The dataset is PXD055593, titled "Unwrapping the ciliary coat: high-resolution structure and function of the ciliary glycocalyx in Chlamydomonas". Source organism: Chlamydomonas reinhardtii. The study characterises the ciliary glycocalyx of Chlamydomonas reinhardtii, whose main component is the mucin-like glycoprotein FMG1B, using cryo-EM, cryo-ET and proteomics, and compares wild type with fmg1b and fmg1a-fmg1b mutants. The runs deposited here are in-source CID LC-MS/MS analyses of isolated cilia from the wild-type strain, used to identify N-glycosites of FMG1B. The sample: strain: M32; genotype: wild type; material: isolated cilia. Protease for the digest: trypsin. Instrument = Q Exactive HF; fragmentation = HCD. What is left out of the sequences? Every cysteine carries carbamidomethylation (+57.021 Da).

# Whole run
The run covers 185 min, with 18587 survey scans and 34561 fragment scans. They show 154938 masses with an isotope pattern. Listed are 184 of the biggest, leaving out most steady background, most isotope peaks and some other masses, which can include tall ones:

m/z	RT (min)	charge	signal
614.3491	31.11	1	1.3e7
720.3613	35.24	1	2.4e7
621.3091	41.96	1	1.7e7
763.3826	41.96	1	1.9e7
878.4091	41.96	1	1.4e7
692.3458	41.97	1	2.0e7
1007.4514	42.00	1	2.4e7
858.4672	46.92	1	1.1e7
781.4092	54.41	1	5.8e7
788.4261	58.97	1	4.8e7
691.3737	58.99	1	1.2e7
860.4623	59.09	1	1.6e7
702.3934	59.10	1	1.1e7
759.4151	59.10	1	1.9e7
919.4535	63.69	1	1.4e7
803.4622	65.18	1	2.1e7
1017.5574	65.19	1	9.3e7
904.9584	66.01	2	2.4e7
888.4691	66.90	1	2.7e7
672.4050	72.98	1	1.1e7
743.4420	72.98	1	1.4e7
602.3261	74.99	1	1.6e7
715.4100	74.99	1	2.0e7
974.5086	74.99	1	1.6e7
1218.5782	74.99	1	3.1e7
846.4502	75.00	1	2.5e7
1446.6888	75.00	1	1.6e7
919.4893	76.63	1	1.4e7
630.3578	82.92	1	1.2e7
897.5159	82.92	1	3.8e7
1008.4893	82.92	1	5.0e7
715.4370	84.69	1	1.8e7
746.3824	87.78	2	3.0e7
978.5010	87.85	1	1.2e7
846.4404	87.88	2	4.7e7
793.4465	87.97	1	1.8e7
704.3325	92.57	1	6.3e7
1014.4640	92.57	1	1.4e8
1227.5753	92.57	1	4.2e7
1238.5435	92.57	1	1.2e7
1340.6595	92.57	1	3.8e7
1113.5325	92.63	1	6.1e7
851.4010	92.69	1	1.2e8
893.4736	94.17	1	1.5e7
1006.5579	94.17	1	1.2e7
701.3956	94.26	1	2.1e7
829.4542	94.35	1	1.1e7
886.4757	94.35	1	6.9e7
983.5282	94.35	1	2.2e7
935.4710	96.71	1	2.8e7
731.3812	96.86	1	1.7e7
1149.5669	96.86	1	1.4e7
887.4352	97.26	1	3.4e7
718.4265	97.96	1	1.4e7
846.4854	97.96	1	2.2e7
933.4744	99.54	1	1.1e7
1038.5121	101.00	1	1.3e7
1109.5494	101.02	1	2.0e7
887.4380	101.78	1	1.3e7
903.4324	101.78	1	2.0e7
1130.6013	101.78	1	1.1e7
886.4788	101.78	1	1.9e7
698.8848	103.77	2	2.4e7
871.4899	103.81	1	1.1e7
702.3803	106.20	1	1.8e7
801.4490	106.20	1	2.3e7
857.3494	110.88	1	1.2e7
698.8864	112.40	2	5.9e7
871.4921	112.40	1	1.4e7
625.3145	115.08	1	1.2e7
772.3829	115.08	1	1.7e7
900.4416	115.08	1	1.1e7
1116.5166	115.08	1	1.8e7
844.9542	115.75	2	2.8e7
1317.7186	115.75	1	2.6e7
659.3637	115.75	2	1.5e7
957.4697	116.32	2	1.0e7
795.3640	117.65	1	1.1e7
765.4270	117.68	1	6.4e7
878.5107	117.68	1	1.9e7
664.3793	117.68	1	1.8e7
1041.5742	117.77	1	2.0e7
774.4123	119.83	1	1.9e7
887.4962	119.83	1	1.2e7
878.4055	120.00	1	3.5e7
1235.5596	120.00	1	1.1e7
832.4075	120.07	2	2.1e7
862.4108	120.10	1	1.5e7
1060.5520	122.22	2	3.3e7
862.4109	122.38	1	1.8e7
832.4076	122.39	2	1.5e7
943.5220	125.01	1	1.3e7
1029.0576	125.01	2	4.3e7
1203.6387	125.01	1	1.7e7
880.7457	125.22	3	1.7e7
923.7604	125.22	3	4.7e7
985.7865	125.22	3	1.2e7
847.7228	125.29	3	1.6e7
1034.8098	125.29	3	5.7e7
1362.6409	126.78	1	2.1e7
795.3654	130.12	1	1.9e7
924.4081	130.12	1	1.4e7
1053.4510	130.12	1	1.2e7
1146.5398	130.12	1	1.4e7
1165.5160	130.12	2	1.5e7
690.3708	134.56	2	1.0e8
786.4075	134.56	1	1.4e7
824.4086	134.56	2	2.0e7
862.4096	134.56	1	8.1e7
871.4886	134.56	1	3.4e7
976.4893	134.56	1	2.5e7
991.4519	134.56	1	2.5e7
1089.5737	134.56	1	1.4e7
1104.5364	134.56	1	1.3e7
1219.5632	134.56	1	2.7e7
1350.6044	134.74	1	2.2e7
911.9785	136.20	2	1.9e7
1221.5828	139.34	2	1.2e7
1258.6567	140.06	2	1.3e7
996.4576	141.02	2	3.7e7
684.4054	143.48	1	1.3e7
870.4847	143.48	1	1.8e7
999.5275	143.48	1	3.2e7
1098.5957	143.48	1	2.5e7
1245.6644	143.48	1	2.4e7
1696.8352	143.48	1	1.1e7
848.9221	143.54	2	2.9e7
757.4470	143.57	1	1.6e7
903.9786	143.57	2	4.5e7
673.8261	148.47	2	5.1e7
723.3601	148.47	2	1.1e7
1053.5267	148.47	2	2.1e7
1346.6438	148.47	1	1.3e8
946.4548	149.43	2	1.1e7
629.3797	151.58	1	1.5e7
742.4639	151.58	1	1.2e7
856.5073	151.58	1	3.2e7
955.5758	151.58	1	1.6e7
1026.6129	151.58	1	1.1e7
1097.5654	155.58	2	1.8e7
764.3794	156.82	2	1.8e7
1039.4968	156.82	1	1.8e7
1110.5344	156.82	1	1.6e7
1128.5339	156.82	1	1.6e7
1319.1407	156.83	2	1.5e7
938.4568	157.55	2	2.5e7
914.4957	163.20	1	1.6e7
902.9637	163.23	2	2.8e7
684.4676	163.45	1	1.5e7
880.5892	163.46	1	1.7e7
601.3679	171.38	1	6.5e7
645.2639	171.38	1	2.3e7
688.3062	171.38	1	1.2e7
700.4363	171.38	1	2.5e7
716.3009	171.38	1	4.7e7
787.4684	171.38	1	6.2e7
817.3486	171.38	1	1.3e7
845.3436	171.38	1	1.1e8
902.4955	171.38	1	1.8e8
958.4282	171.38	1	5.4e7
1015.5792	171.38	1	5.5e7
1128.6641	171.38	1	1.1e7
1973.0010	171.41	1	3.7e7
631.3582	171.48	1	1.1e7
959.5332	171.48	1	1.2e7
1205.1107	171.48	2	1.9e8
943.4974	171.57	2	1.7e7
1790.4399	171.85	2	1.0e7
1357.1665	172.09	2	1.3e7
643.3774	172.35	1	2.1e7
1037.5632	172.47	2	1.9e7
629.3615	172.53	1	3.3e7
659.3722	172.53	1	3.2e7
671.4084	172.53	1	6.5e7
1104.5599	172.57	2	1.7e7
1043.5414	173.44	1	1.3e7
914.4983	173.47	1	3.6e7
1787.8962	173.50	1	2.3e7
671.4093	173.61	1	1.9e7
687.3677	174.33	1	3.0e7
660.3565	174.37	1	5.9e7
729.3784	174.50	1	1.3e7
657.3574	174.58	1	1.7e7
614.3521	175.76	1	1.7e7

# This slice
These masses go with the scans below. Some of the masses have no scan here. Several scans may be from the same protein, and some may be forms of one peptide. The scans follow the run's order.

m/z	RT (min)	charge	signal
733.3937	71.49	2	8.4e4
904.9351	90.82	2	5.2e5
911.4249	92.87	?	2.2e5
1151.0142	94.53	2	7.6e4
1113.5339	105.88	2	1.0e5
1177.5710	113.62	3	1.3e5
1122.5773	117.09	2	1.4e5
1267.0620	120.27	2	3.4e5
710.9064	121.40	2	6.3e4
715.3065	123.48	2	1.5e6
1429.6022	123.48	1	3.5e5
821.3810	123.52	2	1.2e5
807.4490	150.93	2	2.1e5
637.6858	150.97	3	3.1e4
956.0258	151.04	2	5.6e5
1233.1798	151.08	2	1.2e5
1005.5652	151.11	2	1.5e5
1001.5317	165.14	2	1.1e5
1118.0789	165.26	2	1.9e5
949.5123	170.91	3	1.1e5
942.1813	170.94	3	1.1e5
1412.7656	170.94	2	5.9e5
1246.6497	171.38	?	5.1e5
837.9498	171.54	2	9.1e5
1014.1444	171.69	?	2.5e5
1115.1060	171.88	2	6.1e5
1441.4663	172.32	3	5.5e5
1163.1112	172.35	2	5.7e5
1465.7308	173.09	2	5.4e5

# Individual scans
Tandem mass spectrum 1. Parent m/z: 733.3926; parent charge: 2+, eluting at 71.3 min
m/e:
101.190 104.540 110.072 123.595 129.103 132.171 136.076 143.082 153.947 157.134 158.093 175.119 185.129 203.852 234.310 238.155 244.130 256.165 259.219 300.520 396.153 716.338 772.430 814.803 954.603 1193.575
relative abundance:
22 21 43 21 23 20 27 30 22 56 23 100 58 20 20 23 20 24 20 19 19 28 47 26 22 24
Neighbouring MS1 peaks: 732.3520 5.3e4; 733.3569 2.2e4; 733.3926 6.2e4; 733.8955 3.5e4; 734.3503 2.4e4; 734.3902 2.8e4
Interpreted peaks: nothing assigned
Peptide matches: not identified

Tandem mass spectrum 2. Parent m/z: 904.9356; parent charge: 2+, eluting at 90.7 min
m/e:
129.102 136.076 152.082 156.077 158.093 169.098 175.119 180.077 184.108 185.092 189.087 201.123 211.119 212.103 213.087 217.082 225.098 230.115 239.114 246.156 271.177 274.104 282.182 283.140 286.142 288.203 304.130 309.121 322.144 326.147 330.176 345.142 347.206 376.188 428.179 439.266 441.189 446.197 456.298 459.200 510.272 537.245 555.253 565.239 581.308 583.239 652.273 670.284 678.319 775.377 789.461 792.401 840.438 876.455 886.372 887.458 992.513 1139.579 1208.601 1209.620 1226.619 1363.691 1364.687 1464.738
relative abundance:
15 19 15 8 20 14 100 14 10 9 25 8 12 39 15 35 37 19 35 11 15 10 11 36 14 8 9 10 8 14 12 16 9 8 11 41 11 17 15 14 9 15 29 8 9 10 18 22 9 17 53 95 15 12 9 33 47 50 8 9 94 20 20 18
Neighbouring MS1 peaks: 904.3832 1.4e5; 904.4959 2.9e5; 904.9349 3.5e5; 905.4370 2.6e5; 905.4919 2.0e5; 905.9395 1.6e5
Interpreted peaks:
* 175.119 = y1 +R
* 246.156 = y2 +A
* 347.206 = y3 +T
* 510.272 = y4 +Y
* 581.308 = y5 +A
* 792.401 = y7 +PN
* 992.513 = y9 +SL
* 1139.579 = y10 +F
* 1226.619 = y11 +S
* 1363.691 = y12 +H
* 1464.738 = y13 +T
* 217.082 = b2 +SE
* 345.142 = b3 +Q
* 446.197 = b4 +T
* 583.239 = b5 +H
* 670.284 = b6 +S
* 158.093 = y1-NH3
* 330.176 = y3-NH3
* 678.319 = y6-NH3
* 775.377 = y7-NH3
* 887.458 = y8-H2O
* 1208.601 = y11-H2O
* 428.179 = b4-H2O
* 565.239 = b5-H2O
* 652.273 = b6-H2O
* 886.372 = b8-H2O
* 189.087 = a2
* 555.253 = a5
* 184.108 = int(PN-CO)
* 201.123 = int(SL)
* 211.119 = int(TH-CO)
* 212.103 = int(PN)
* 225.098 = int(HS)
* 230.115 = int(QT)
* 239.114 = int(TH)
* 283.140 = int(PNA)
* 304.130 = int(SFS-H2O)
* 322.144 = int(SFS)
* 326.147 = int(THS)
* 459.200 = int(HSFS)
* 136.076 = Y immonium
* 1364.687 = y12+i
Peptide matches:
  SEQTHSFSLPNAYTAR (very strong)
From: Uncharacterized protein (CHLRE_03g200700v5, A0A2K3DZF0)

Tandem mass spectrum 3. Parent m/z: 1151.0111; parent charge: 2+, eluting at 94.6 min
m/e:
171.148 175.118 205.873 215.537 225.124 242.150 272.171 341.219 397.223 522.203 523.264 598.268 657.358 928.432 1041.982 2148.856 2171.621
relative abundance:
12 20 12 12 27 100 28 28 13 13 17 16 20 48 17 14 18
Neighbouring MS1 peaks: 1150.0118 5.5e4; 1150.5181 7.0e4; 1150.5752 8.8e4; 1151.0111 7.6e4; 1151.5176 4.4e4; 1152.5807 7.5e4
Interpreted peaks:
* 175.118 = y1 +R
* 523.264 = y4 +GYQ
* 928.432 = y8
* 242.150 = b2 +LQ
* 341.219 = b3 +V
* 225.124 = b2-NH3
Peptide matches:
  LQVVNEDDDDLDGGYQGYQR at M+2 (weak)
  LQVVN(deam)EDDDDLDGGYQGYQR at M+1 (weak)
From: 1,3-beta-glucan synthase (CHLRE_13g574900v5, A0A2K3CZX6)

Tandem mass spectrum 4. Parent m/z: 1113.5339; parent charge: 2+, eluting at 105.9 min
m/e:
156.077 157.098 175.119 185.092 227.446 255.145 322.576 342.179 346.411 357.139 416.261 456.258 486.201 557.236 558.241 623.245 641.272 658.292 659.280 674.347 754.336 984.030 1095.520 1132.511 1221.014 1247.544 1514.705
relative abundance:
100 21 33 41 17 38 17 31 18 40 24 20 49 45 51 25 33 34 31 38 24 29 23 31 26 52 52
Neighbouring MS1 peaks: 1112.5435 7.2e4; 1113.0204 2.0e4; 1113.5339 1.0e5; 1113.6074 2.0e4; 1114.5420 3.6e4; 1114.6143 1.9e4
Interpreted peaks:
* 175.119 = y1 +R
* 416.261 = y4 +AAV
* 674.347 = y6 +EE
* 1132.511 = y10
* 1247.544 = y11 +D
* 1514.705 = y14 +GPI
Peptide matches:
  VAPSPSGNGPIDDVEDEEAAVR at M+2 (moderate)
  VAPSPSGN(deam)GPIDDVEDEEAAVR at M+1 (very weak)
From: 1,3-beta-glucan synthase (CHLRE_13g574900v5, A0A2K3CZX6)

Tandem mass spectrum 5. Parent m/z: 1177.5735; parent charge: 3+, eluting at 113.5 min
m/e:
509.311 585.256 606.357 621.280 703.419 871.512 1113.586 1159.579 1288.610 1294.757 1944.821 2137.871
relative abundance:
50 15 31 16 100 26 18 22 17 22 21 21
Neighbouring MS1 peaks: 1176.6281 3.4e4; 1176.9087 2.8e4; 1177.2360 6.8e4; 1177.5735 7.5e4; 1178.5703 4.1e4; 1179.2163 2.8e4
Interpreted peaks:
* 509.311 = y5
* 606.357 = y6 +P
* 703.419 = y7 +P
* 871.512 = y9 +PA
* 1294.757 = y14
* 585.256 = b6
Peptide matches:
  AM(ox)HAASPPPAEEAEEEEAAAAASPAIAAPAPPPPAPK at M+2 (weak)
From: Uncharacterized protein (CHLRE_11g477100v5, A0A2K3D8F0), if the peptide is right

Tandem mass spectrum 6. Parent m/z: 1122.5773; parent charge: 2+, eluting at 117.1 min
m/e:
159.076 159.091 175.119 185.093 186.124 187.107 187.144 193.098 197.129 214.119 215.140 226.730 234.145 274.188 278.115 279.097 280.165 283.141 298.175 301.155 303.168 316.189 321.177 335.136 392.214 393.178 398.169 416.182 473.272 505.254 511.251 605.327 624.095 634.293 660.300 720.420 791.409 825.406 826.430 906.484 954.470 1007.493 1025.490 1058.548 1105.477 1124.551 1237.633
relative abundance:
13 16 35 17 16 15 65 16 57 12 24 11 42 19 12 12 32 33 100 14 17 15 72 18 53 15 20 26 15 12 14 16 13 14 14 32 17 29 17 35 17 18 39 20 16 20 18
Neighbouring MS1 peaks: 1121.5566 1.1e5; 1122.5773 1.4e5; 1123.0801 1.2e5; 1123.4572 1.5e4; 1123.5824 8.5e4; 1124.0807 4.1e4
Interpreted peaks:
* 234.145 = y2 +SK
* 321.177 = y3 +S
* 392.214 = y4 +A
* 605.327 = y6 +NV
* 825.406 = y8 +GY
* 954.470 = y9 +E
* 1025.490 = y10 +A
* 1124.551 = y11 +V
* 1237.633 = y12 +L
* 215.140 = b2 +LT
* 316.189 = b3 +T
* 1007.493 = b9
* 303.168 = y3-H2O
* 473.272 = y5-H2O
* 197.129 = b2-H2O
* 298.175 = b3-H2O
* 826.430 = b8-H2O
* 187.144 = a2
* 159.076 = int(AS)
* 186.124 = int(GK)
* 214.119 = int(NV)
* 278.115 = int(YN)
* 279.097 = int(DY)
* 335.136 = int(GYN)
Peptide matches:
  LTTLN(deam)GKDYLVAEGYNVASSK (strong)
From: Radial spoke head protein 9 homolog (RSP9, Q27YU5)

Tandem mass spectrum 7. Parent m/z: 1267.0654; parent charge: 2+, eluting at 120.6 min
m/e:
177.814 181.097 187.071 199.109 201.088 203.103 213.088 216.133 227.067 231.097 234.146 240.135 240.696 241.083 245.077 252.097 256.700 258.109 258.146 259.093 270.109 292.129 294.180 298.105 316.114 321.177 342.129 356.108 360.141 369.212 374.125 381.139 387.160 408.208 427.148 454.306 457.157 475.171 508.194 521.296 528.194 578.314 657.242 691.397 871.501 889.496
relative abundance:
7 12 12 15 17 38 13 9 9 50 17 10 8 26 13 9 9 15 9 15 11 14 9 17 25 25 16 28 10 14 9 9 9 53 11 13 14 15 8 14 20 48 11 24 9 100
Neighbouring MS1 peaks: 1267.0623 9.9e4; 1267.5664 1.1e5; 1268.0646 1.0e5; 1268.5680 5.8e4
Interpreted peaks:
* 234.146 = y2 +SK
* 321.177 = y3 +S
* 408.208 = y4 +S
* 521.296 = y5 +L
* 578.314 = y6 +G
* 691.397 = y7 +L
* 889.496 = y9 +PT
* 231.097 = b2 +TE
* 360.141 = b3 +E
* 475.171 = b4 +D
* 216.133 = y2-H2O
* 871.501 = y9-H2O
* 213.088 = b2-H2O
* 342.129 = b3-H2O
* 457.157 = b4-H2O
* 528.194 = b5-H2O
* 657.242 = b6-H2O
* 203.103 = a2
* 181.097 = int(PT-H2O)
* 187.071 = int(DA)
* 199.109 = int(PT)
* 201.088 = int(AE)
* 227.067 = int(ED-H2O)
* 240.135 = int(GLS-H2O)
* 241.083 = int(EE-H2O)
* 245.077 = int(ED)
* 258.109 = int(QE)
* 258.146 = int(GLS)
* 259.093 = int(EE)
* 292.129 = int(YQ)
* 298.105 = int(EDA-H2O)
* 316.114 = int(EDA)
* 369.212 = int(PTLG)
Peptide matches:
  TEEDAEASYQEDFEPTLGLSSSK (strong)
From: Uncharacterized protein (CHLRE_11g477100v5, A0A2K3D8F0)

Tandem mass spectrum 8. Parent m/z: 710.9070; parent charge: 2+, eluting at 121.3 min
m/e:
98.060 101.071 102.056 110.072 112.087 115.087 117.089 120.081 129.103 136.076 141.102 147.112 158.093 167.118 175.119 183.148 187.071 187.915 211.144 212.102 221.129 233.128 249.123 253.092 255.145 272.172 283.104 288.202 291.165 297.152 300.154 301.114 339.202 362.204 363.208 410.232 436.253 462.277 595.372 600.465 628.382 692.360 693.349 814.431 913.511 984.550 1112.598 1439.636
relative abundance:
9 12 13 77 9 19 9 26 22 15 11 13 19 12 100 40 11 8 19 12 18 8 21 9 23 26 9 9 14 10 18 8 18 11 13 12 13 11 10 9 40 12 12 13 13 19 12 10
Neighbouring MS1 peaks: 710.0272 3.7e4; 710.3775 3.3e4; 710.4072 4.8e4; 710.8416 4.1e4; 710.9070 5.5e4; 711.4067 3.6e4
Interpreted peaks: nothing assigned
Peptide matches: none found

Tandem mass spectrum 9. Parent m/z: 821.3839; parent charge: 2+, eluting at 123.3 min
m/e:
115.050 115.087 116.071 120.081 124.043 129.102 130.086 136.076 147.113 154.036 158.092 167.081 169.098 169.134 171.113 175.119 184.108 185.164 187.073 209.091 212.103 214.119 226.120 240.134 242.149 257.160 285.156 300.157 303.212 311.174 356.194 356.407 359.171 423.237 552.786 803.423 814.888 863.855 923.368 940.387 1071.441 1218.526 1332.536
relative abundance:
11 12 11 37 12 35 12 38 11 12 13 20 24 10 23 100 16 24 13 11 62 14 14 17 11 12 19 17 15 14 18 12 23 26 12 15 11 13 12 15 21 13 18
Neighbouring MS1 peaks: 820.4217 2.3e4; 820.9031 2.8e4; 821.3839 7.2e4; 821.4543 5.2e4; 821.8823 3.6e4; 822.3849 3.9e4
Interpreted peaks:
* 175.119 = y1 +R
* 423.237 = y3 +FT
* 940.387 = y8
* 1071.441 = y9 +M
* 1218.526 = y10 +F
* 1332.536 = y11 +N
* 158.092 = y1-NH3
* 923.368 = y8-NH3
* 185.164 = a2
* 359.171 = int(PNF)
* 120.081 = F immonium
Peptide matches:
  VIPNFMCQGGDFTR (strong)
From: Peptidyl-prolyl cis-trans isomerase (cyp1, O65104)

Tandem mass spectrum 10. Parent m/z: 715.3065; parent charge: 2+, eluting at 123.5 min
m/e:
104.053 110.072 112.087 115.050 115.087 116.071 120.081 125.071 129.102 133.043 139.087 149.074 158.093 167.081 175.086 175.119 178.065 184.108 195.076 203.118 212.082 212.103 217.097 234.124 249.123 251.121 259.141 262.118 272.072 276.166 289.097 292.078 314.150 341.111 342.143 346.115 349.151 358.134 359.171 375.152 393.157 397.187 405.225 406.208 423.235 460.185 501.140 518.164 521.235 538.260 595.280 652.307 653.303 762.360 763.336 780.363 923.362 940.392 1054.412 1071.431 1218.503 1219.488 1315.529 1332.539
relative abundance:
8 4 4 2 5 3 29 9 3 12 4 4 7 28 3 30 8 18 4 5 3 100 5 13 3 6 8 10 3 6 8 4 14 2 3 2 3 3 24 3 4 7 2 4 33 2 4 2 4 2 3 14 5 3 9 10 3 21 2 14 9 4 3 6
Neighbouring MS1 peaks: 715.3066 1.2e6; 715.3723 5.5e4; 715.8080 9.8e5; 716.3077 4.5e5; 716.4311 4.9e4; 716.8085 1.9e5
Compared with scan 9, the neutral mass is about 212.15 Da lighter. Shared peaks include that scan's y1, y3, y8, y9, y10 and y11.
Interpreted peaks:
* 175.119 = y1 +R
* 276.166 = y2 +T
* 423.235 = y3 +F
* 538.260 = y4 +D
* 595.280 = y5 +G
* 652.307 = y6 +G
* 780.363 = y7 +Q
* 940.392 = y8 +C
* 1071.431 = y9 +M
* 1218.503 = y10 +F
* 1332.539 = y11 +N
* 212.103 = b2 +PN
* 359.171 = b3 +F
* 158.093 = y1-NH3
* 259.141 = y2-NH3
* 405.225 = y3-H2O
* 406.208 = y3-NH3
* 521.235 = y4-NH3
* 763.336 = y7-NH3
* 923.362 = y8-NH3
* 1054.412 = y9-NH3
* 1315.529 = y11-NH3
* 195.076 = b2-NH3
* 342.143 = b3-NH3
* 184.108 = a2
* 115.050 = int(GG)
* 234.124 = int(NF-CO)
* 249.123 = int(FT)
* 262.118 = int(NF)
* 289.097 = int(CQ)
* 292.078 = int(MC)
* 346.115 = int(CQG)
* 358.134 = int(QGGD)
* 393.157 = int(NFM)
* 104.053 = M immonium
* 112.087 = R-NH3 immonium
* 120.081 = F immonium
* 133.043 = C(cam) immonium
Peptide matches:
  PNFMCQGGDFTR (very strong)
From: Peptidyl-prolyl cis-trans isomerase (cyp1, O65104)

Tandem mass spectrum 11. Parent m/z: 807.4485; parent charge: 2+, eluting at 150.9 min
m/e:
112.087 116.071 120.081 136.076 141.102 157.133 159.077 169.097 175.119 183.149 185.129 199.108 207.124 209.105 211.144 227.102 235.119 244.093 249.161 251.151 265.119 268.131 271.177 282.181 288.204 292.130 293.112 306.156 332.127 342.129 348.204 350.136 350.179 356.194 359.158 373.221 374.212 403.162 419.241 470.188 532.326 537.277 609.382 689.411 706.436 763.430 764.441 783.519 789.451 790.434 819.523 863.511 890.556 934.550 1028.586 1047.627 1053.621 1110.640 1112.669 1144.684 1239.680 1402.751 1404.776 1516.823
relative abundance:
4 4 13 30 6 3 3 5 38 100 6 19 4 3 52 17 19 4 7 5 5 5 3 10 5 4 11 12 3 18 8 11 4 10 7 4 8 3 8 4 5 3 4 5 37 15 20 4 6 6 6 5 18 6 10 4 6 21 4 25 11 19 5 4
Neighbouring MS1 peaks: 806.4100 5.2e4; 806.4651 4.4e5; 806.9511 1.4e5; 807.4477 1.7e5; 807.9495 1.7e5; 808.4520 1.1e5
Interpreted peaks:
* 175.119 = y1 +R
* 764.441 = y6
* 863.511 = y7 +V
* 934.550 = y8 +A
* 1047.627 = y9 +L
* 1144.684 = y10 +P
* 1516.823 = y13 +EDQ
* 227.102 = b2 +PE
* 342.129 = b3 +D
* 470.188 = b4 +Q
* 537.277 = y4-NH3
* 199.108 = a2
* 282.181 = int(PLA)
* 348.204 = int(PIH)
* 112.087 = R-NH3 immonium
Peptide matches:
  PEDQPLAVPIHIER (strong)
From: IQ motif and ubiquitin-like domain-containing protein (CHLRE_12g502000v5, A0A2K3D359)

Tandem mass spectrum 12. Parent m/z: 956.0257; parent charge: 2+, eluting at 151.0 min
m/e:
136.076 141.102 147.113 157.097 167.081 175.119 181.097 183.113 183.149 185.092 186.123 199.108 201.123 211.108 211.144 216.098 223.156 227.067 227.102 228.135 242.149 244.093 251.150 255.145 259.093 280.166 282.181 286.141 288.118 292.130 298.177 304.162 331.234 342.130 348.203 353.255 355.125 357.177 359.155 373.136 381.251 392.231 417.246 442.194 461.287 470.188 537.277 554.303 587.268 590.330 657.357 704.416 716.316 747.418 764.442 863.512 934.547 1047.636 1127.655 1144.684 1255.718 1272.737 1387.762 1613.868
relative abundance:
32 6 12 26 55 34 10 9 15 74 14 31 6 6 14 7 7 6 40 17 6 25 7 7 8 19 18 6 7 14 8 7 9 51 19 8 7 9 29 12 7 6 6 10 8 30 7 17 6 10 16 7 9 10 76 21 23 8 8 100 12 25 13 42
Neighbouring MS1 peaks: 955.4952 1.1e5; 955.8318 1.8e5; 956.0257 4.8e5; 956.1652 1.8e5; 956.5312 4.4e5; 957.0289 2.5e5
Compared with scan 11, this peptide measures about 297.15 Da heavier. Recurring here: that scan's y1, y6, y7, y8, y9 and y10.
Interpreted peaks:
* 175.119 = y1 +R
* 304.162 = y2 +E
* 417.246 = y3 +I
* 554.303 = y4 +H
* 764.442 = y6 +PI
* 863.512 = y7 +V
* 934.547 = y8 +A
* 1047.636 = y9 +L
* 1144.684 = y10 +P
* 1272.737 = y11 +Q
* 1387.762 = y12 +D
* 1613.868 = y14 +PE
* 185.092 = b2 +PS
* 298.177 = b3 +I
* 537.277 = y4-NH3
* 747.418 = y6-NH3
* 1127.655 = y10-NH3
* 1255.718 = y11-NH3
* 167.081 = b2-H2O
* 280.166 = b3-H2O
* 157.097 = a2
* 183.113 = int(SI-H2O)
* 183.149 = int(IP-CO)
* 199.108 = int(PE-CO)
* 201.123 = int(SI)
* 211.144 = int(IP)
* 216.098 = int(DQ-CO)
* 223.156 = int(IH-CO)
* 227.102 = int(PE)
* 244.093 = int(DQ)
* 251.150 = int(IH)
* 282.181 = int(PLA)
* 342.130 = int(PED)
* 348.203 = int(PIH)
* 355.125 = int(EDQ-H2O)
* 373.136 = int(EDQ)
* 381.251 = int(PLAV)
* 461.287 = int(PIHI)
* 470.188 = int(PEDQ)
* 590.330 = int(PIHIE)
Peptide matches:
  PSIPEDQPLAVPIHIER (very strong)
From: IQ motif and ubiquitin-like domain-containing protein (CHLRE_12g502000v5, A0A2K3D359)

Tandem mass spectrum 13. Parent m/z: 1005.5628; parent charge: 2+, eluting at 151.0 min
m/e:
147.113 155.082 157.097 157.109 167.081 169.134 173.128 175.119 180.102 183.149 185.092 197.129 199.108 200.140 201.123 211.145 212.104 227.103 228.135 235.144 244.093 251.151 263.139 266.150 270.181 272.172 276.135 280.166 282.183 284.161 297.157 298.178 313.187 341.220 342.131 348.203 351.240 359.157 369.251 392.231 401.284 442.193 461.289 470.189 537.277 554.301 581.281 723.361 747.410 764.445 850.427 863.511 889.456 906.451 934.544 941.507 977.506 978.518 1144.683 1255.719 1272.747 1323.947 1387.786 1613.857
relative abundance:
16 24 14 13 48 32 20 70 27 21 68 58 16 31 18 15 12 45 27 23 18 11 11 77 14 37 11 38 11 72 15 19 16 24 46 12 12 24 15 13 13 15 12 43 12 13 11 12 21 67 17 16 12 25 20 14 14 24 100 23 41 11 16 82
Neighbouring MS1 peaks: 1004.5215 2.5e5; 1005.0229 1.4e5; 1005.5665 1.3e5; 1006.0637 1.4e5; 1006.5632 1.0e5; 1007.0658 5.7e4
Against scan 12, this peptide measures about 99.07 Da heavier. The peaks in common include that scan's y4, y6, y7, y8, y10, y11, y12 and y14. Shifted by that mass: that scan's b2 to 284.161 (b3 here).
Interpreted peaks:
* 175.119 = y1 +R
* 554.301 = y4 +HIE
* 764.445 = y6 +PI
* 863.511 = y7 +V
* 934.544 = y8 +A
* 1144.683 = y10 +PL
* 1272.747 = y11 +Q
* 1387.786 = y12 +D
* 1613.857 = y14 +PE
* 197.129 = b2 +VP
* 284.161 = b3 +S
* 157.109 = y1-H2O
* 537.277 = y4-NH3
* 747.410 = y6-NH3
* 1255.719 = y11-NH3
* 266.150 = b3-H2O
* 169.134 = a2
* 157.097 = int(PS-CO)
* 167.081 = int(PS-H2O)
* 173.128 = int(SI-CO)
* 183.149 = int(IP-CO)
* 185.092 = int(PS)
* 199.108 = int(PE-CO)
* 201.123 = int(SI)
* 211.145 = int(IP)
* 227.103 = int(PE)
* 244.093 = int(DQ)
* 251.151 = int(IH)
* 280.166 = int(PSI-H2O)
* 282.183 = int(PLA)
* 298.178 = int(PSI)
* 342.131 = int(PED)
* 348.203 = int(PIH)
* 461.289 = int(PIHI)
* 470.189 = int(PEDQ)
Peptide matches:
  VPSIPEDQPLAVPIHIER (very strong)
From: IQ motif and ubiquitin-like domain-containing protein (CHLRE_12g502000v5, A0A2K3D359)

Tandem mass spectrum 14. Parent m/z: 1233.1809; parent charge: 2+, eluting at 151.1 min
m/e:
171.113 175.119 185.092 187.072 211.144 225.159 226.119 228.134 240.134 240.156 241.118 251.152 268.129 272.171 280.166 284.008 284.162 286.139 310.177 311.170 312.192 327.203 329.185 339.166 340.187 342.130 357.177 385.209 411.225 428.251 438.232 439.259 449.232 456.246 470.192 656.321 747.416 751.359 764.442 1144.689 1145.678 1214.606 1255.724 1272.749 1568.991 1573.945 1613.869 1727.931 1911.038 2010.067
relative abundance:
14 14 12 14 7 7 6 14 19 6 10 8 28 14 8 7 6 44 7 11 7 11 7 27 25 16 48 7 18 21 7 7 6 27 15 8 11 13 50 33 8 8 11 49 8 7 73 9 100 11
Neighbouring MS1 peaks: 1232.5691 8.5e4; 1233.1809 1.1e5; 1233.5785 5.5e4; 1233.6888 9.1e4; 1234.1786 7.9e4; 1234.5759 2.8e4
Compared with scan 13, this peptide measures about 455.24 Da heavier. The two peak together, so the shorter may have broken off the longer in the ion source. Recurring here: that scan's y1, y6, y10, y11 and y14.
Interpreted peaks:
* 175.119 = y1 +R
* 764.442 = y6
* 1144.689 = y10
* 1272.749 = y11 +Q
* 1613.869 = y14 +PED
* 1911.038 = y17 +PSI
* 187.072 = b2 +EG
* 286.139 = b3 +V
* 357.177 = b4 +A
* 456.246 = b5 +V
* 747.416 = y6-NH3
* 1255.724 = y11-NH3
* 268.129 = b3-H2O
* 339.166 = b4-H2O
* 438.232 = b5-H2O
* 329.185 = a4
* 428.251 = a5
* 171.113 = int(VA)
* 185.092 = int(PS)
* 211.144 = int(IP)
* 226.119 = int(QP)
* 228.134 = int(GVA)
* 251.152 = int(IH)
* 284.162 = int(VPS)
* 327.203 = int(GVAV)
* 340.187 = int(IPE)
* 342.130 = int(PED)
* 470.192 = int(PEDQ)
Peptide matches:
  EGVAVVPSIPEDQPLAVPIHIER (strong)
From: IQ motif and ubiquitin-like domain-containing protein (CHLRE_12g502000v5, A0A2K3D359)

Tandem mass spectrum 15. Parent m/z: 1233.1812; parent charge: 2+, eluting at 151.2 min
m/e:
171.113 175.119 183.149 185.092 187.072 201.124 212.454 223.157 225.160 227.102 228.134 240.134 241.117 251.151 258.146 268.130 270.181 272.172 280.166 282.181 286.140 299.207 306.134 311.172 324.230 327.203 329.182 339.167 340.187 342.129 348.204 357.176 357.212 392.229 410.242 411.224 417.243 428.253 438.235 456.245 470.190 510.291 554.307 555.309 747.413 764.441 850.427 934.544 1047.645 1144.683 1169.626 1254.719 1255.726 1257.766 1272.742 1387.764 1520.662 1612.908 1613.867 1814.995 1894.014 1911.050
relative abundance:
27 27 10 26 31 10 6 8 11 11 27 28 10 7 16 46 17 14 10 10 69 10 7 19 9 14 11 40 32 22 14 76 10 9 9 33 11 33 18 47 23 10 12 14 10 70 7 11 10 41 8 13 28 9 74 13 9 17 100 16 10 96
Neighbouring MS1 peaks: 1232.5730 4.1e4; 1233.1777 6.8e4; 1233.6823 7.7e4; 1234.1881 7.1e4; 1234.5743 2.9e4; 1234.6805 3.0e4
The same precursor as scan 14 and at about the same time. Recurring here: scan 14's b4, b5, y1, y6, y10, y11, y14 and y17.
Interpreted peaks:
* 175.119 = y1 +R
* 417.243 = y3 +IE
* 554.307 = y4 +H
* 764.441 = y6 +PI
* 934.544 = y8 +AV
* 1144.683 = y10 +PL
* 1272.742 = y11 +Q
* 1387.764 = y12 +D
* 1613.867 = y14 +PE
* 1911.050 = y17 +PSI
* 187.072 = b2 +EG
* 286.140 = b3 +V
* 357.176 = b4 +A
* 456.245 = b5 +V
* 555.309 = b6 +V
* 747.413 = y6-NH3
* 1254.719 = y11-H2O
* 1255.726 = y11-NH3
* 268.130 = b3-H2O
* 339.167 = b4-H2O
* 438.235 = b5-H2O
* 1894.014 = b19-H2O
* 258.146 = a3
* 329.182 = a4
* 428.253 = a5
* 171.113 = int(VA)
* 185.092 = int(PS)
* 201.124 = int(SI)
* 223.157 = int(IH-CO)
* 227.102 = int(PE)
* 228.134 = int(GVA)
* 251.151 = int(IH)
* 270.181 = int(VAV)
* 282.181 = int(PLA)
* 327.203 = int(GVAV)
* 340.187 = int(IPE)
* 342.129 = int(PED)
* 348.204 = int(PIH)
* 410.242 = int(QPLA)
* 470.190 = int(PEDQ)
Peptide matches:
  EGVAVVPSIPEDQPLAVPIHIER (very strong)
From: IQ motif and ubiquitin-like domain-containing protein (CHLRE_12g502000v5, A0A2K3D359)

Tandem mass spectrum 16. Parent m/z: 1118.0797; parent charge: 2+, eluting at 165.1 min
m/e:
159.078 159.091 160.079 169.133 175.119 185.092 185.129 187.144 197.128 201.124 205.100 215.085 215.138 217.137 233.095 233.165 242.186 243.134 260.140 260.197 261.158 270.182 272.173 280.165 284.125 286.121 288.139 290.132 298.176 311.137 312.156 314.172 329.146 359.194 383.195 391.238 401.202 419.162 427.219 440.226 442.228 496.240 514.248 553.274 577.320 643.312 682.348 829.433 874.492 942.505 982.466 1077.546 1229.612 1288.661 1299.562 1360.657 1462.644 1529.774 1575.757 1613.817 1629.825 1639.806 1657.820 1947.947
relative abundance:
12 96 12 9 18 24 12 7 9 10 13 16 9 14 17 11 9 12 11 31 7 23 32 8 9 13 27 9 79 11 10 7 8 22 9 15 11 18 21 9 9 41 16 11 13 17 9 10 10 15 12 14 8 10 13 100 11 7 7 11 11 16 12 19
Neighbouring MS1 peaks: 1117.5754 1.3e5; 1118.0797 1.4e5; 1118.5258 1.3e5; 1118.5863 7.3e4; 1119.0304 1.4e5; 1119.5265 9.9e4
Interpreted peaks:
* 260.197 = y2 +IK
* 391.238 = y3 +M
* 577.320 = y4 +W
* 874.492 = y7 +PVT
* 233.095 = b2 +MT
* 419.162 = b4 +AD
* 1077.546 = b9
* 1360.657 = b12 +PAD
* 1657.820 = b15 +PVT
* 242.186 = y2-H2O
* 215.085 = b2-H2O
* 286.121 = b3-H2O
* 1639.806 = b15-H2O
* 205.100 = a2
* 1629.825 = a15
* 280.165 = int(PVT-H2O)
* 284.125 = int(PAD)
* 298.176 = int(PVT)
* 312.156 = int(DPV)
* 383.195 = int(ADPV)
* 401.202 = int(TADL)
* 440.226 = int(RPAD)
* 159.091 = W immonium
Peptide matches:
  MTADLFIERPADPVTWMIK at M+1 (strong)
From: Uncharacterized protein (CHLRE_12g495550v5, A8JDM3)

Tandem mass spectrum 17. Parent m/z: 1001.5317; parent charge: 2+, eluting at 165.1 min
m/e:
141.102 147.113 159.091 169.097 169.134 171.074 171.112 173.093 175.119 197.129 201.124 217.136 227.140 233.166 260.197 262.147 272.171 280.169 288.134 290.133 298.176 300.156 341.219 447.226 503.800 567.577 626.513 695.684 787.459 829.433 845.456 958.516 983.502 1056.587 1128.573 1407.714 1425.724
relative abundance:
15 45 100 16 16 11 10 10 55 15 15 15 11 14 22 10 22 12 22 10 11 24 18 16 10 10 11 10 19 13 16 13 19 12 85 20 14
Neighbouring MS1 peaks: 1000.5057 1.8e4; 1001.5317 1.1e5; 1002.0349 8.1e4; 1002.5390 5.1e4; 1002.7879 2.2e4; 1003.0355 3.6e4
Interpreted peaks:
* 147.113 = y1 +K
* 260.197 = y2 +I
* 300.156 = b3 +ADL
* 447.226 = b4 +F
* 845.456 = b7 +IER
* 1128.573 = b10 +PAD
* 1425.724 = b13 +PVT
* 1407.714 = b13-H2O
* 141.102 = int(PA-CO)
* 169.097 = int(PA)
* 169.134 = int(PV-CO)
* 197.129 = int(PV)
* 201.124 = int(VT)
* 280.169 = int(PVT-H2O)
* 288.134 = int(TW)
* 298.176 = int(PVT)
* 159.091 = W immonium
Peptide matches:
  ADLFIERPADPVTWMIK (strong)
From: Uncharacterized protein (CHLRE_12g495550v5, A8JDM3)

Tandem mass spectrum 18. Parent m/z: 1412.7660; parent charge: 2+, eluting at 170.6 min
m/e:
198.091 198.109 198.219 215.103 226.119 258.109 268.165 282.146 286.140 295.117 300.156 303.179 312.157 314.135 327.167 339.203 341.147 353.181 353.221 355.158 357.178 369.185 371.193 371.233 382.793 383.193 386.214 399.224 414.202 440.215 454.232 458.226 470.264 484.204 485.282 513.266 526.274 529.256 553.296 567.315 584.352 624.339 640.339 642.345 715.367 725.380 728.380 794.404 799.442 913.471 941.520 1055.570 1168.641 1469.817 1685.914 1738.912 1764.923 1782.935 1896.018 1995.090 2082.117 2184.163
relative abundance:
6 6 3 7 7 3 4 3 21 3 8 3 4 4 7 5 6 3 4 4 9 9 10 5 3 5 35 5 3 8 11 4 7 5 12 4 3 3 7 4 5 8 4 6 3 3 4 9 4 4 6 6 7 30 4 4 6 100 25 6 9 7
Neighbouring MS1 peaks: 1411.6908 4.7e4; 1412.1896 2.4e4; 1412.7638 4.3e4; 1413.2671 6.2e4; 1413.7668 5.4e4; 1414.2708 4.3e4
Interpreted peaks:
* 386.214 = y3 +PNR
* 485.282 = y4 +V
* 584.352 = y5 +V
* 799.442 = y7 +SQ
* 941.520 = y9 +AA
* 1168.641 = y11 +LN
* 1469.817 = y14 +STI
* 1782.935 = y17 +PTD
* 1896.018 = y18 +I
* 1995.090 = y19 +V
* 2082.117 = y20 +S
* 215.103 = b2 +VD
* 286.140 = b3 +A
* 399.224 = b4 +I
* 470.264 = b5 +A
* 642.345 = b7 +TA
* 369.185 = y3-NH3
* 1764.923 = y17-H2O
* 553.296 = b6-H2O
* 624.339 = b7-H2O
* 725.380 = b8-H2O
* 300.156 = int(DAI)
* 314.135 = int(PTD)
* 371.193 = int(DAIA)
Peptide matches:
  VDAIATATSVIPTDSTILNAASQVVPNR (very strong)
From: Radial spoke head protein 9 homolog (RSP9, Q27YU5)

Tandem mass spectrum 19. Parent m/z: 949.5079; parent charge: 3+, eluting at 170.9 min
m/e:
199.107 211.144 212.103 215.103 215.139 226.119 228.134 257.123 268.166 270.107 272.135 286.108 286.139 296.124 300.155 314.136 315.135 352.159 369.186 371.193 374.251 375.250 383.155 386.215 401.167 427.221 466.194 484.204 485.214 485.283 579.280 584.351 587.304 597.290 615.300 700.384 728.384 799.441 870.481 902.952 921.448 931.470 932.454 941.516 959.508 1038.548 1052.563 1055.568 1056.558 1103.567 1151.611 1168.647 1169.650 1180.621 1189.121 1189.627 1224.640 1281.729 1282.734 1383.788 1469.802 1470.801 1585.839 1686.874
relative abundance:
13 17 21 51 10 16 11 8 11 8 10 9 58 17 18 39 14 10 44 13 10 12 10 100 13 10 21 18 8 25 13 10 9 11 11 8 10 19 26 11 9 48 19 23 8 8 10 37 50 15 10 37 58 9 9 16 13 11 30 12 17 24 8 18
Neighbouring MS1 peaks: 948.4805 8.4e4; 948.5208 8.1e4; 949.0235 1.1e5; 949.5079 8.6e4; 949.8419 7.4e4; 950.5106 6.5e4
Against scan 18, this peptide measures about 21.98 Da heavier. The peaks in common include scan 18's b3, y3, y4, y5, y7, y9, y11 and y14.
Interpreted peaks:
* 386.215 = y3 +PNR
* 485.283 = y4 +V
* 584.351 = y5 +V
* 799.441 = y7 +SQ
* 870.481 = y8 +A
* 941.516 = y9 +A
* 1055.568 = y10 +N
* 1168.647 = y11 +L
* 1281.729 = y12 +I
* 1469.802 = y14 +ST
* 959.508 = y18(2+)
* 1052.563 = y20(2+) +SV
* 1189.121 = y23(2+) +TAT
* 1224.640 = y24(2+) +A
* 215.103 = b2 +VD
* 286.139 = b3 +A
* 272.135 = y2-NH3
* 369.186 = y3-NH3
* 1151.611 = y11-NH3
* 199.107 = int(PT)
* 211.144 = int(IP)
* 212.103 = int(PN)
* 215.139 = int(TI)
* 228.134 = int(LN)
* 257.123 = int(NAA)
* 300.155 = int(DAI)
* 371.193 = int(DAIA)
* 1189.627 = y23(2+)+i
* 1470.801 = y14+i
Peptide matches:
  VDAIATATSVIPTDSTILNAASQVVPNR and a sodium ion in place of a proton (+21.982 Da), position not fixed by the fragments (strong)
From: Radial spoke head protein 9 homolog (RSP9, Q27YU5)

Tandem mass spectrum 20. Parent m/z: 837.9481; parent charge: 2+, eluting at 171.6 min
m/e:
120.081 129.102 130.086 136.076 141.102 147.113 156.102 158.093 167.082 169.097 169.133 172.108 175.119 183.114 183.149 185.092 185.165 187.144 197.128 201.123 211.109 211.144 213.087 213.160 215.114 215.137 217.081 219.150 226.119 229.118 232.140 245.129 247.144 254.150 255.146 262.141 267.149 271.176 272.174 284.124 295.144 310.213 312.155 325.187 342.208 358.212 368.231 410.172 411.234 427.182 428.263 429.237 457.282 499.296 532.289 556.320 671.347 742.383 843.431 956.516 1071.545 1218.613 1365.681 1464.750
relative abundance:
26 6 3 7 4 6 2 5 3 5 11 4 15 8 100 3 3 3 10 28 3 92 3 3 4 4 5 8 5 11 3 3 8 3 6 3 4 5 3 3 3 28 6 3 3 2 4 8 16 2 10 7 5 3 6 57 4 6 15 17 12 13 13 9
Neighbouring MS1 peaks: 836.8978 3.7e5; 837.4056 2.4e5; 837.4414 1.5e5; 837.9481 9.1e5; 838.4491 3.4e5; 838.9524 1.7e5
Interpreted peaks:
* 175.119 = y1 +R
* 232.140 = y2 +G
* 428.263 = y4 +PV
* 499.296 = y5 +A
* 556.320 = y6 +G
* 671.347 = y7 +D
* 742.383 = y8 +A
* 843.431 = y9 +T
* 956.516 = y10 +I
* 1071.545 = y11 +D
* 1218.613 = y12 +F
* 1365.681 = y13 +F
* 1464.750 = y14 +V
* 211.144 = b2 +PI
* 310.213 = b3 +V
* 457.282 = b4 +F
* 158.093 = y1-NH3
* 215.114 = y2-NH3
* 411.234 = y4-NH3
* 183.149 = a2
* 141.102 = int(AP-CO)
* 169.097 = int(AP)
* 169.133 = int(PV-CO)
* 185.165 = int(IV-CO)
* 197.128 = int(PV)
* 201.123 = int(DI-CO)
* 213.160 = int(IV)
* 219.150 = int(VF-CO)
* 226.119 = int(GAP)
* 229.118 = int(DI)
* 247.144 = int(VF)
* 254.150 = int(PVG)
* 267.149 = int(FF-CO)
* 295.144 = int(FF)
* 325.187 = int(GAPV)
* 410.172 = int(FFD)
* 120.081 = F immonium
Peptide matches:
  PIVFFDITADGAPVGR (very strong)
From: Peptidyl-prolyl cis-trans isomerase (cyp1, O65104)

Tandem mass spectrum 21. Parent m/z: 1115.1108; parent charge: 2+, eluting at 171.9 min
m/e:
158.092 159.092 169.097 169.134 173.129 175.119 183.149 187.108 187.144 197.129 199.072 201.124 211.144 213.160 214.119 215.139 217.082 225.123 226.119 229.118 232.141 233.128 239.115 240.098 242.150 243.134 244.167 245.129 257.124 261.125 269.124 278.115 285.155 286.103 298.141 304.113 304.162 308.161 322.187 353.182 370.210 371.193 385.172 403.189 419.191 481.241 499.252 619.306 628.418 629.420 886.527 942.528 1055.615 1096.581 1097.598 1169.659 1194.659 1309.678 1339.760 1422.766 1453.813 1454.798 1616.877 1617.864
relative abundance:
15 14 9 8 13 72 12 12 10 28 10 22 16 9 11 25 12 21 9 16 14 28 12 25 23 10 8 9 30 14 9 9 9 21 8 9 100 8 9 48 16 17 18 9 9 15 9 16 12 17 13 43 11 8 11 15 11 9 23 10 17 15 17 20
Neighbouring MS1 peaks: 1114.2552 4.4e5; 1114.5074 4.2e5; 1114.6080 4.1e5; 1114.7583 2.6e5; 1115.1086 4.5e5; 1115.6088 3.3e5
Interpreted peaks:
* 175.119 = y1 +R
* 304.162 = y2 +E
* 419.191 = y3 +D
* 619.306 = y5 +TV
* 942.528 = y8 +PLL
* 1055.615 = y9 +L
* 1169.659 = y10 +N
* 1339.760 = y12 +GL
* 1453.813 = y13 +N
* 1616.877 = y14 +Y
* 243.134 = b2 +EL
* 371.193 = b3 +Q
* 499.252 = b4 +Q
* 158.092 = y1-NH3
* 225.123 = b2-H2O
* 353.182 = b3-H2O
* 481.241 = b4-H2O
* 215.139 = a2
* 173.129 = int(TV-CO)
* 183.149 = int(LP-CO)
* 201.124 = int(TV)
* 211.144 = int(LP)
* 242.150 = int(LQ)
* 257.124 = int(QQ)
* 278.115 = int(YN)
* 285.155 = int(NGL)
* 370.210 = int(LQQ)
Peptide matches:
  ELQQLYNGLNLPLLTVDER at M+1 (strong)
  ELQQLYN(deam)GLNLPLLTVDER (very weak)
From: IQ motif and ubiquitin-like domain-containing protein (CHLRE_12g502000v5, A0A2K3D359)

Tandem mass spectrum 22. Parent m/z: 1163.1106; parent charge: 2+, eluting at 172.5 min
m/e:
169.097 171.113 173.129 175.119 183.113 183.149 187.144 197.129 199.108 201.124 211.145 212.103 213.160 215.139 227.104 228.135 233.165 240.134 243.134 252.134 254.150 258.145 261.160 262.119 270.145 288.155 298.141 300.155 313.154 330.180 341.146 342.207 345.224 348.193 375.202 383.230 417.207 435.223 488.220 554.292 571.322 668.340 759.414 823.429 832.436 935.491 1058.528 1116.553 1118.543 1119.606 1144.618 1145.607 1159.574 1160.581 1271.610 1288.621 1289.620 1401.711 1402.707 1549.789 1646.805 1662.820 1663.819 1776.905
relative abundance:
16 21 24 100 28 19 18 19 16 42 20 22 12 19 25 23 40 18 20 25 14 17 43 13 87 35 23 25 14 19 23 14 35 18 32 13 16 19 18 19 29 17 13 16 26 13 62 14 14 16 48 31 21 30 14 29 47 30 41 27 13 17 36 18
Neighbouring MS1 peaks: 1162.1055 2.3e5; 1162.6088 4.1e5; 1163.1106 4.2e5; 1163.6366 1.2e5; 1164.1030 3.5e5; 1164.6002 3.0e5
Interpreted peaks:
* 175.119 = y1 +R
* 345.224 = y3 +AV
* 571.322 = y5 +PE
* 832.436 = y7 +FN
* 1058.528 = y9 +PE
* 1159.574 = y10 +T
* 1288.621 = y11 +E
* 1401.711 = y12 +I
* 1662.820 = y14 +NF
* 201.124 = b2 +IS
* 288.155 = b3 +S
* 554.292 = y5-NH3
* 668.340 = y6-NH3
* 1271.610 = y11-NH3
* 183.113 = b2-H2O
* 270.145 = b3-H2O
* 383.230 = b4-H2O
* 173.129 = a2
* 298.141 = int(PEA)
* 300.155 = int(EAV)
* 330.180 = int(SLF-H2O)
* 341.146 = int(NPE)
* 348.193 = int(SLF)
* 375.202 = int(FLN)
* 435.223 = int(SSLF)
* 1160.581 = y10+i
* 1289.620 = y11+i
* 1402.707 = y12+i
* 1663.819 = y14+i
Peptide matches:
  ISSLFLNFIETPEFNPEAVR at M+2 (weak)
  ISSLFLN(deam)FIETPEFNPEAVR at M+1 (weak)
From: IQ motif and ubiquitin-like domain-containing protein (CHLRE_12g502000v5, A0A2K3D359)

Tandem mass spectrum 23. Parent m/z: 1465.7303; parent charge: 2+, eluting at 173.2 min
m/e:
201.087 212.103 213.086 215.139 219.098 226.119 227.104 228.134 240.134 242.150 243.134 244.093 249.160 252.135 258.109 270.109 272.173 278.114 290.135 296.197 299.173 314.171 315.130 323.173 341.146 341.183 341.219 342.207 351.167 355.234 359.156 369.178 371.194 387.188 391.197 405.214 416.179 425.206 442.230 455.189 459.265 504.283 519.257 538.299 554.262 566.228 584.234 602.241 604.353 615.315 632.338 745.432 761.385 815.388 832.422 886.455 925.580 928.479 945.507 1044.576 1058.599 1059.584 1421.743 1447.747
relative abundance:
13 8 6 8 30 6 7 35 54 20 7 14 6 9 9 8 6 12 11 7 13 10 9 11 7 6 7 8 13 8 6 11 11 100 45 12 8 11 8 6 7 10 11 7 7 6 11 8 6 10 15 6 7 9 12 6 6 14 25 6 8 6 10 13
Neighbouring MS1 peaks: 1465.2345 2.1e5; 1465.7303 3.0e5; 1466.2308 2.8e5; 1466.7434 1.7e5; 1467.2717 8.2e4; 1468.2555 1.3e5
Interpreted peaks:
* 219.098 = y2 +AE
* 290.135 = y3 +A
* 387.188 = y4 +P
* 228.134 = b2 +IN
* 391.197 = b3 +Y
* 504.283 = b4 +L
* 632.338 = b5 +Q
* 745.432 = b6 +L
* 945.507 = b8 +EA
* 1058.599 = b9 +L
* 201.087 = y2-H2O
* 369.178 = y4-H2O
* 615.315 = b5-NH3
* 928.479 = b8-NH3
* 215.139 = int(LE-CO)
* 227.104 = int(EP)
* 240.134 = int(PAA)
* 242.150 = int(LQ)
* 243.134 = int(LE)
* 244.093 = int(DQ)
* 258.109 = int(AAD)
* 278.114 = int(NY)
* 299.173 = int(VQA)
* 314.171 = int(LEA)
* 315.130 = int(ADQ)
* 341.219 = int(LVQ)
* 355.234 = int(LQL)
* 359.156 = int(TAAD)
* 371.194 = int(QLE)
* 405.214 = int(YLQ)
* 416.179 = int(ADQT)
* 442.230 = int(QLEA)
* 519.257 = int(NYLQ)
Peptide matches:
  INYLQLEALVQAVTAADQTGEGGAEPAAE at M+1 (moderate)
  INYLQLEALVQ(deam)AVTAADQTGEGGAEPAAE (very weak)
  INYLQLEALVQAVTAADQ(deam)TGEGGAEPAAE (very weak)
From: Uncharacterized protein (CHLRE_03g200700v5, A0A2K3DZF0)

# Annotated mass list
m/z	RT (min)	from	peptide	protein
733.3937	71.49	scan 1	unassigned	-
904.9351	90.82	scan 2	SEQTHSFSLPNAYTAR	Uncharacterized protein (A0A2K3DZF0)
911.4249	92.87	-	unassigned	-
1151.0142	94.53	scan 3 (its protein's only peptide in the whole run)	LQVVNEDDDDLDGGYQGYQR at M+2 (uncertain)	1,3-beta-glucan synthase (A0A2K3CZX6) (rests on one peptide)
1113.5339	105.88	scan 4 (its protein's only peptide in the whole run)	VAPSPSGNGPIDDVEDEEAAVR at M+2 (uncertain)	1,3-beta-glucan synthase (A0A2K3CZX6) (rests on one peptide)
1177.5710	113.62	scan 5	AM(ox)HAASPPPAEEAEEEEAAAAASPAIAAPAPPPPAPK at M+2 (uncertain)	Uncharacterized protein (A0A2K3D8F0), if the peptide is right
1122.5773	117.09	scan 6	LTTLN(deam)GKDYLVAEGYNVASSK	RSP9
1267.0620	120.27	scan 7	TEEDAEASYQEDFEPTLGLSSSK	Uncharacterized protein (A0A2K3D8F0)
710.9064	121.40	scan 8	unassigned	-
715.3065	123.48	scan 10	PNFMCQGGDFTR	cyp1
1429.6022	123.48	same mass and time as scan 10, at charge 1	PNFMCQGGDFTR	cyp1
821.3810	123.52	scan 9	VIPNFMCQGGDFTR	cyp1
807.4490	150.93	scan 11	PEDQPLAVPIHIER	IQ motif and ubiquitin-like domain-containing protein (A0A2K3D359)
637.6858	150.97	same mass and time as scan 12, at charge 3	PSIPEDQPLAVPIHIER	IQ motif and ubiquitin-like domain-containing protein (A0A2K3D359)
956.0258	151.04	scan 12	PSIPEDQPLAVPIHIER	IQ motif and ubiquitin-like domain-containing protein (A0A2K3D359)
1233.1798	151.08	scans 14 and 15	EGVAVVPSIPEDQPLAVPIHIER	IQ motif and ubiquitin-like domain-containing protein (A0A2K3D359)
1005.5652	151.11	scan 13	VPSIPEDQPLAVPIHIER	IQ motif and ubiquitin-like domain-containing protein (A0A2K3D359)
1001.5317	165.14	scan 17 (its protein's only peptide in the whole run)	ADLFIERPADPVTWMIK	Uncharacterized protein (A8JDM3) (rests on one peptide)
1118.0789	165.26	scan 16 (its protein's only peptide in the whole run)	MTADLFIERPADPVTWMIK at M+1	Uncharacterized protein (A8JDM3) (rests on one peptide)
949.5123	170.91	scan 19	VDAIATATSVIPTDSTILNAASQVVPNR with a sodium ion in place of a proton (+21.982 Da) (unlocalised)	RSP9
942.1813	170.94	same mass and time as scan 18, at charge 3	VDAIATATSVIPTDSTILNAASQVVPNR	RSP9
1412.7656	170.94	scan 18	VDAIATATSVIPTDSTILNAASQVVPNR	RSP9
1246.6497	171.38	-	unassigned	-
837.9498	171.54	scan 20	PIVFFDITADGAPVGR	cyp1
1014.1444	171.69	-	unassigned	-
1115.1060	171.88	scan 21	ELQQLYNGLNLPLLTVDER at M+1	IQ motif and ubiquitin-like domain-containing protein (A0A2K3D359)
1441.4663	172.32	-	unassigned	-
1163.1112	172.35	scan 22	ISSLFLNFIETPEFNPEAVR at M+2 (uncertain)	IQ motif and ubiquitin-like domain-containing protein (A0A2K3D359)
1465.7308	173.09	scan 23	INYLQLEALVQAVTAADQTGEGGAEPAAE at M+1 (uncertain)	Uncharacterized protein (A0A2K3DZF0)

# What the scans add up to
- Scans 2 and 23: 2 peptides of Uncharacterized protein (CHLRE_03g200700v5, A0A2K3DZF0). These scans cover residues 51-66 and 186-214 of its 214 residues.
- Scans 3 and 4: 2 peptides of 1,3-beta-glucan synthase (CHLRE_13g574900v5, A0A2K3CZX6). These scans cover residues 1526-1545 and 2141-2162 of its 3592 residues.
- Scans 6, 18 and 19: 2 peptides of Radial spoke head protein 9 homolog (RSP9, Q27YU5). These scans cover residues 52-72 and 157-184 of its 269 residues.
- Scans 9, 10 and 20: 3 peptides of Peptidyl-prolyl cis-trans isomerase (cyp1, O65104). These scans cover residues 4-19 and 63-76 of its 172 residues.
- Scans 11, 12, 13, 14, 15, 21 and 22: 6 peptides of IQ motif and ubiquitin-like domain-containing protein (CHLRE_12g502000v5, A0A2K3D359). These scans cover residues 256-278, 563-581 and 630-649 of its 682 residues.
- Scans 16 and 17: 2 peptides of Uncharacterized protein (CHLRE_12g495550v5, A8JDM3). These scans cover residues 40-58 of its 70 residues.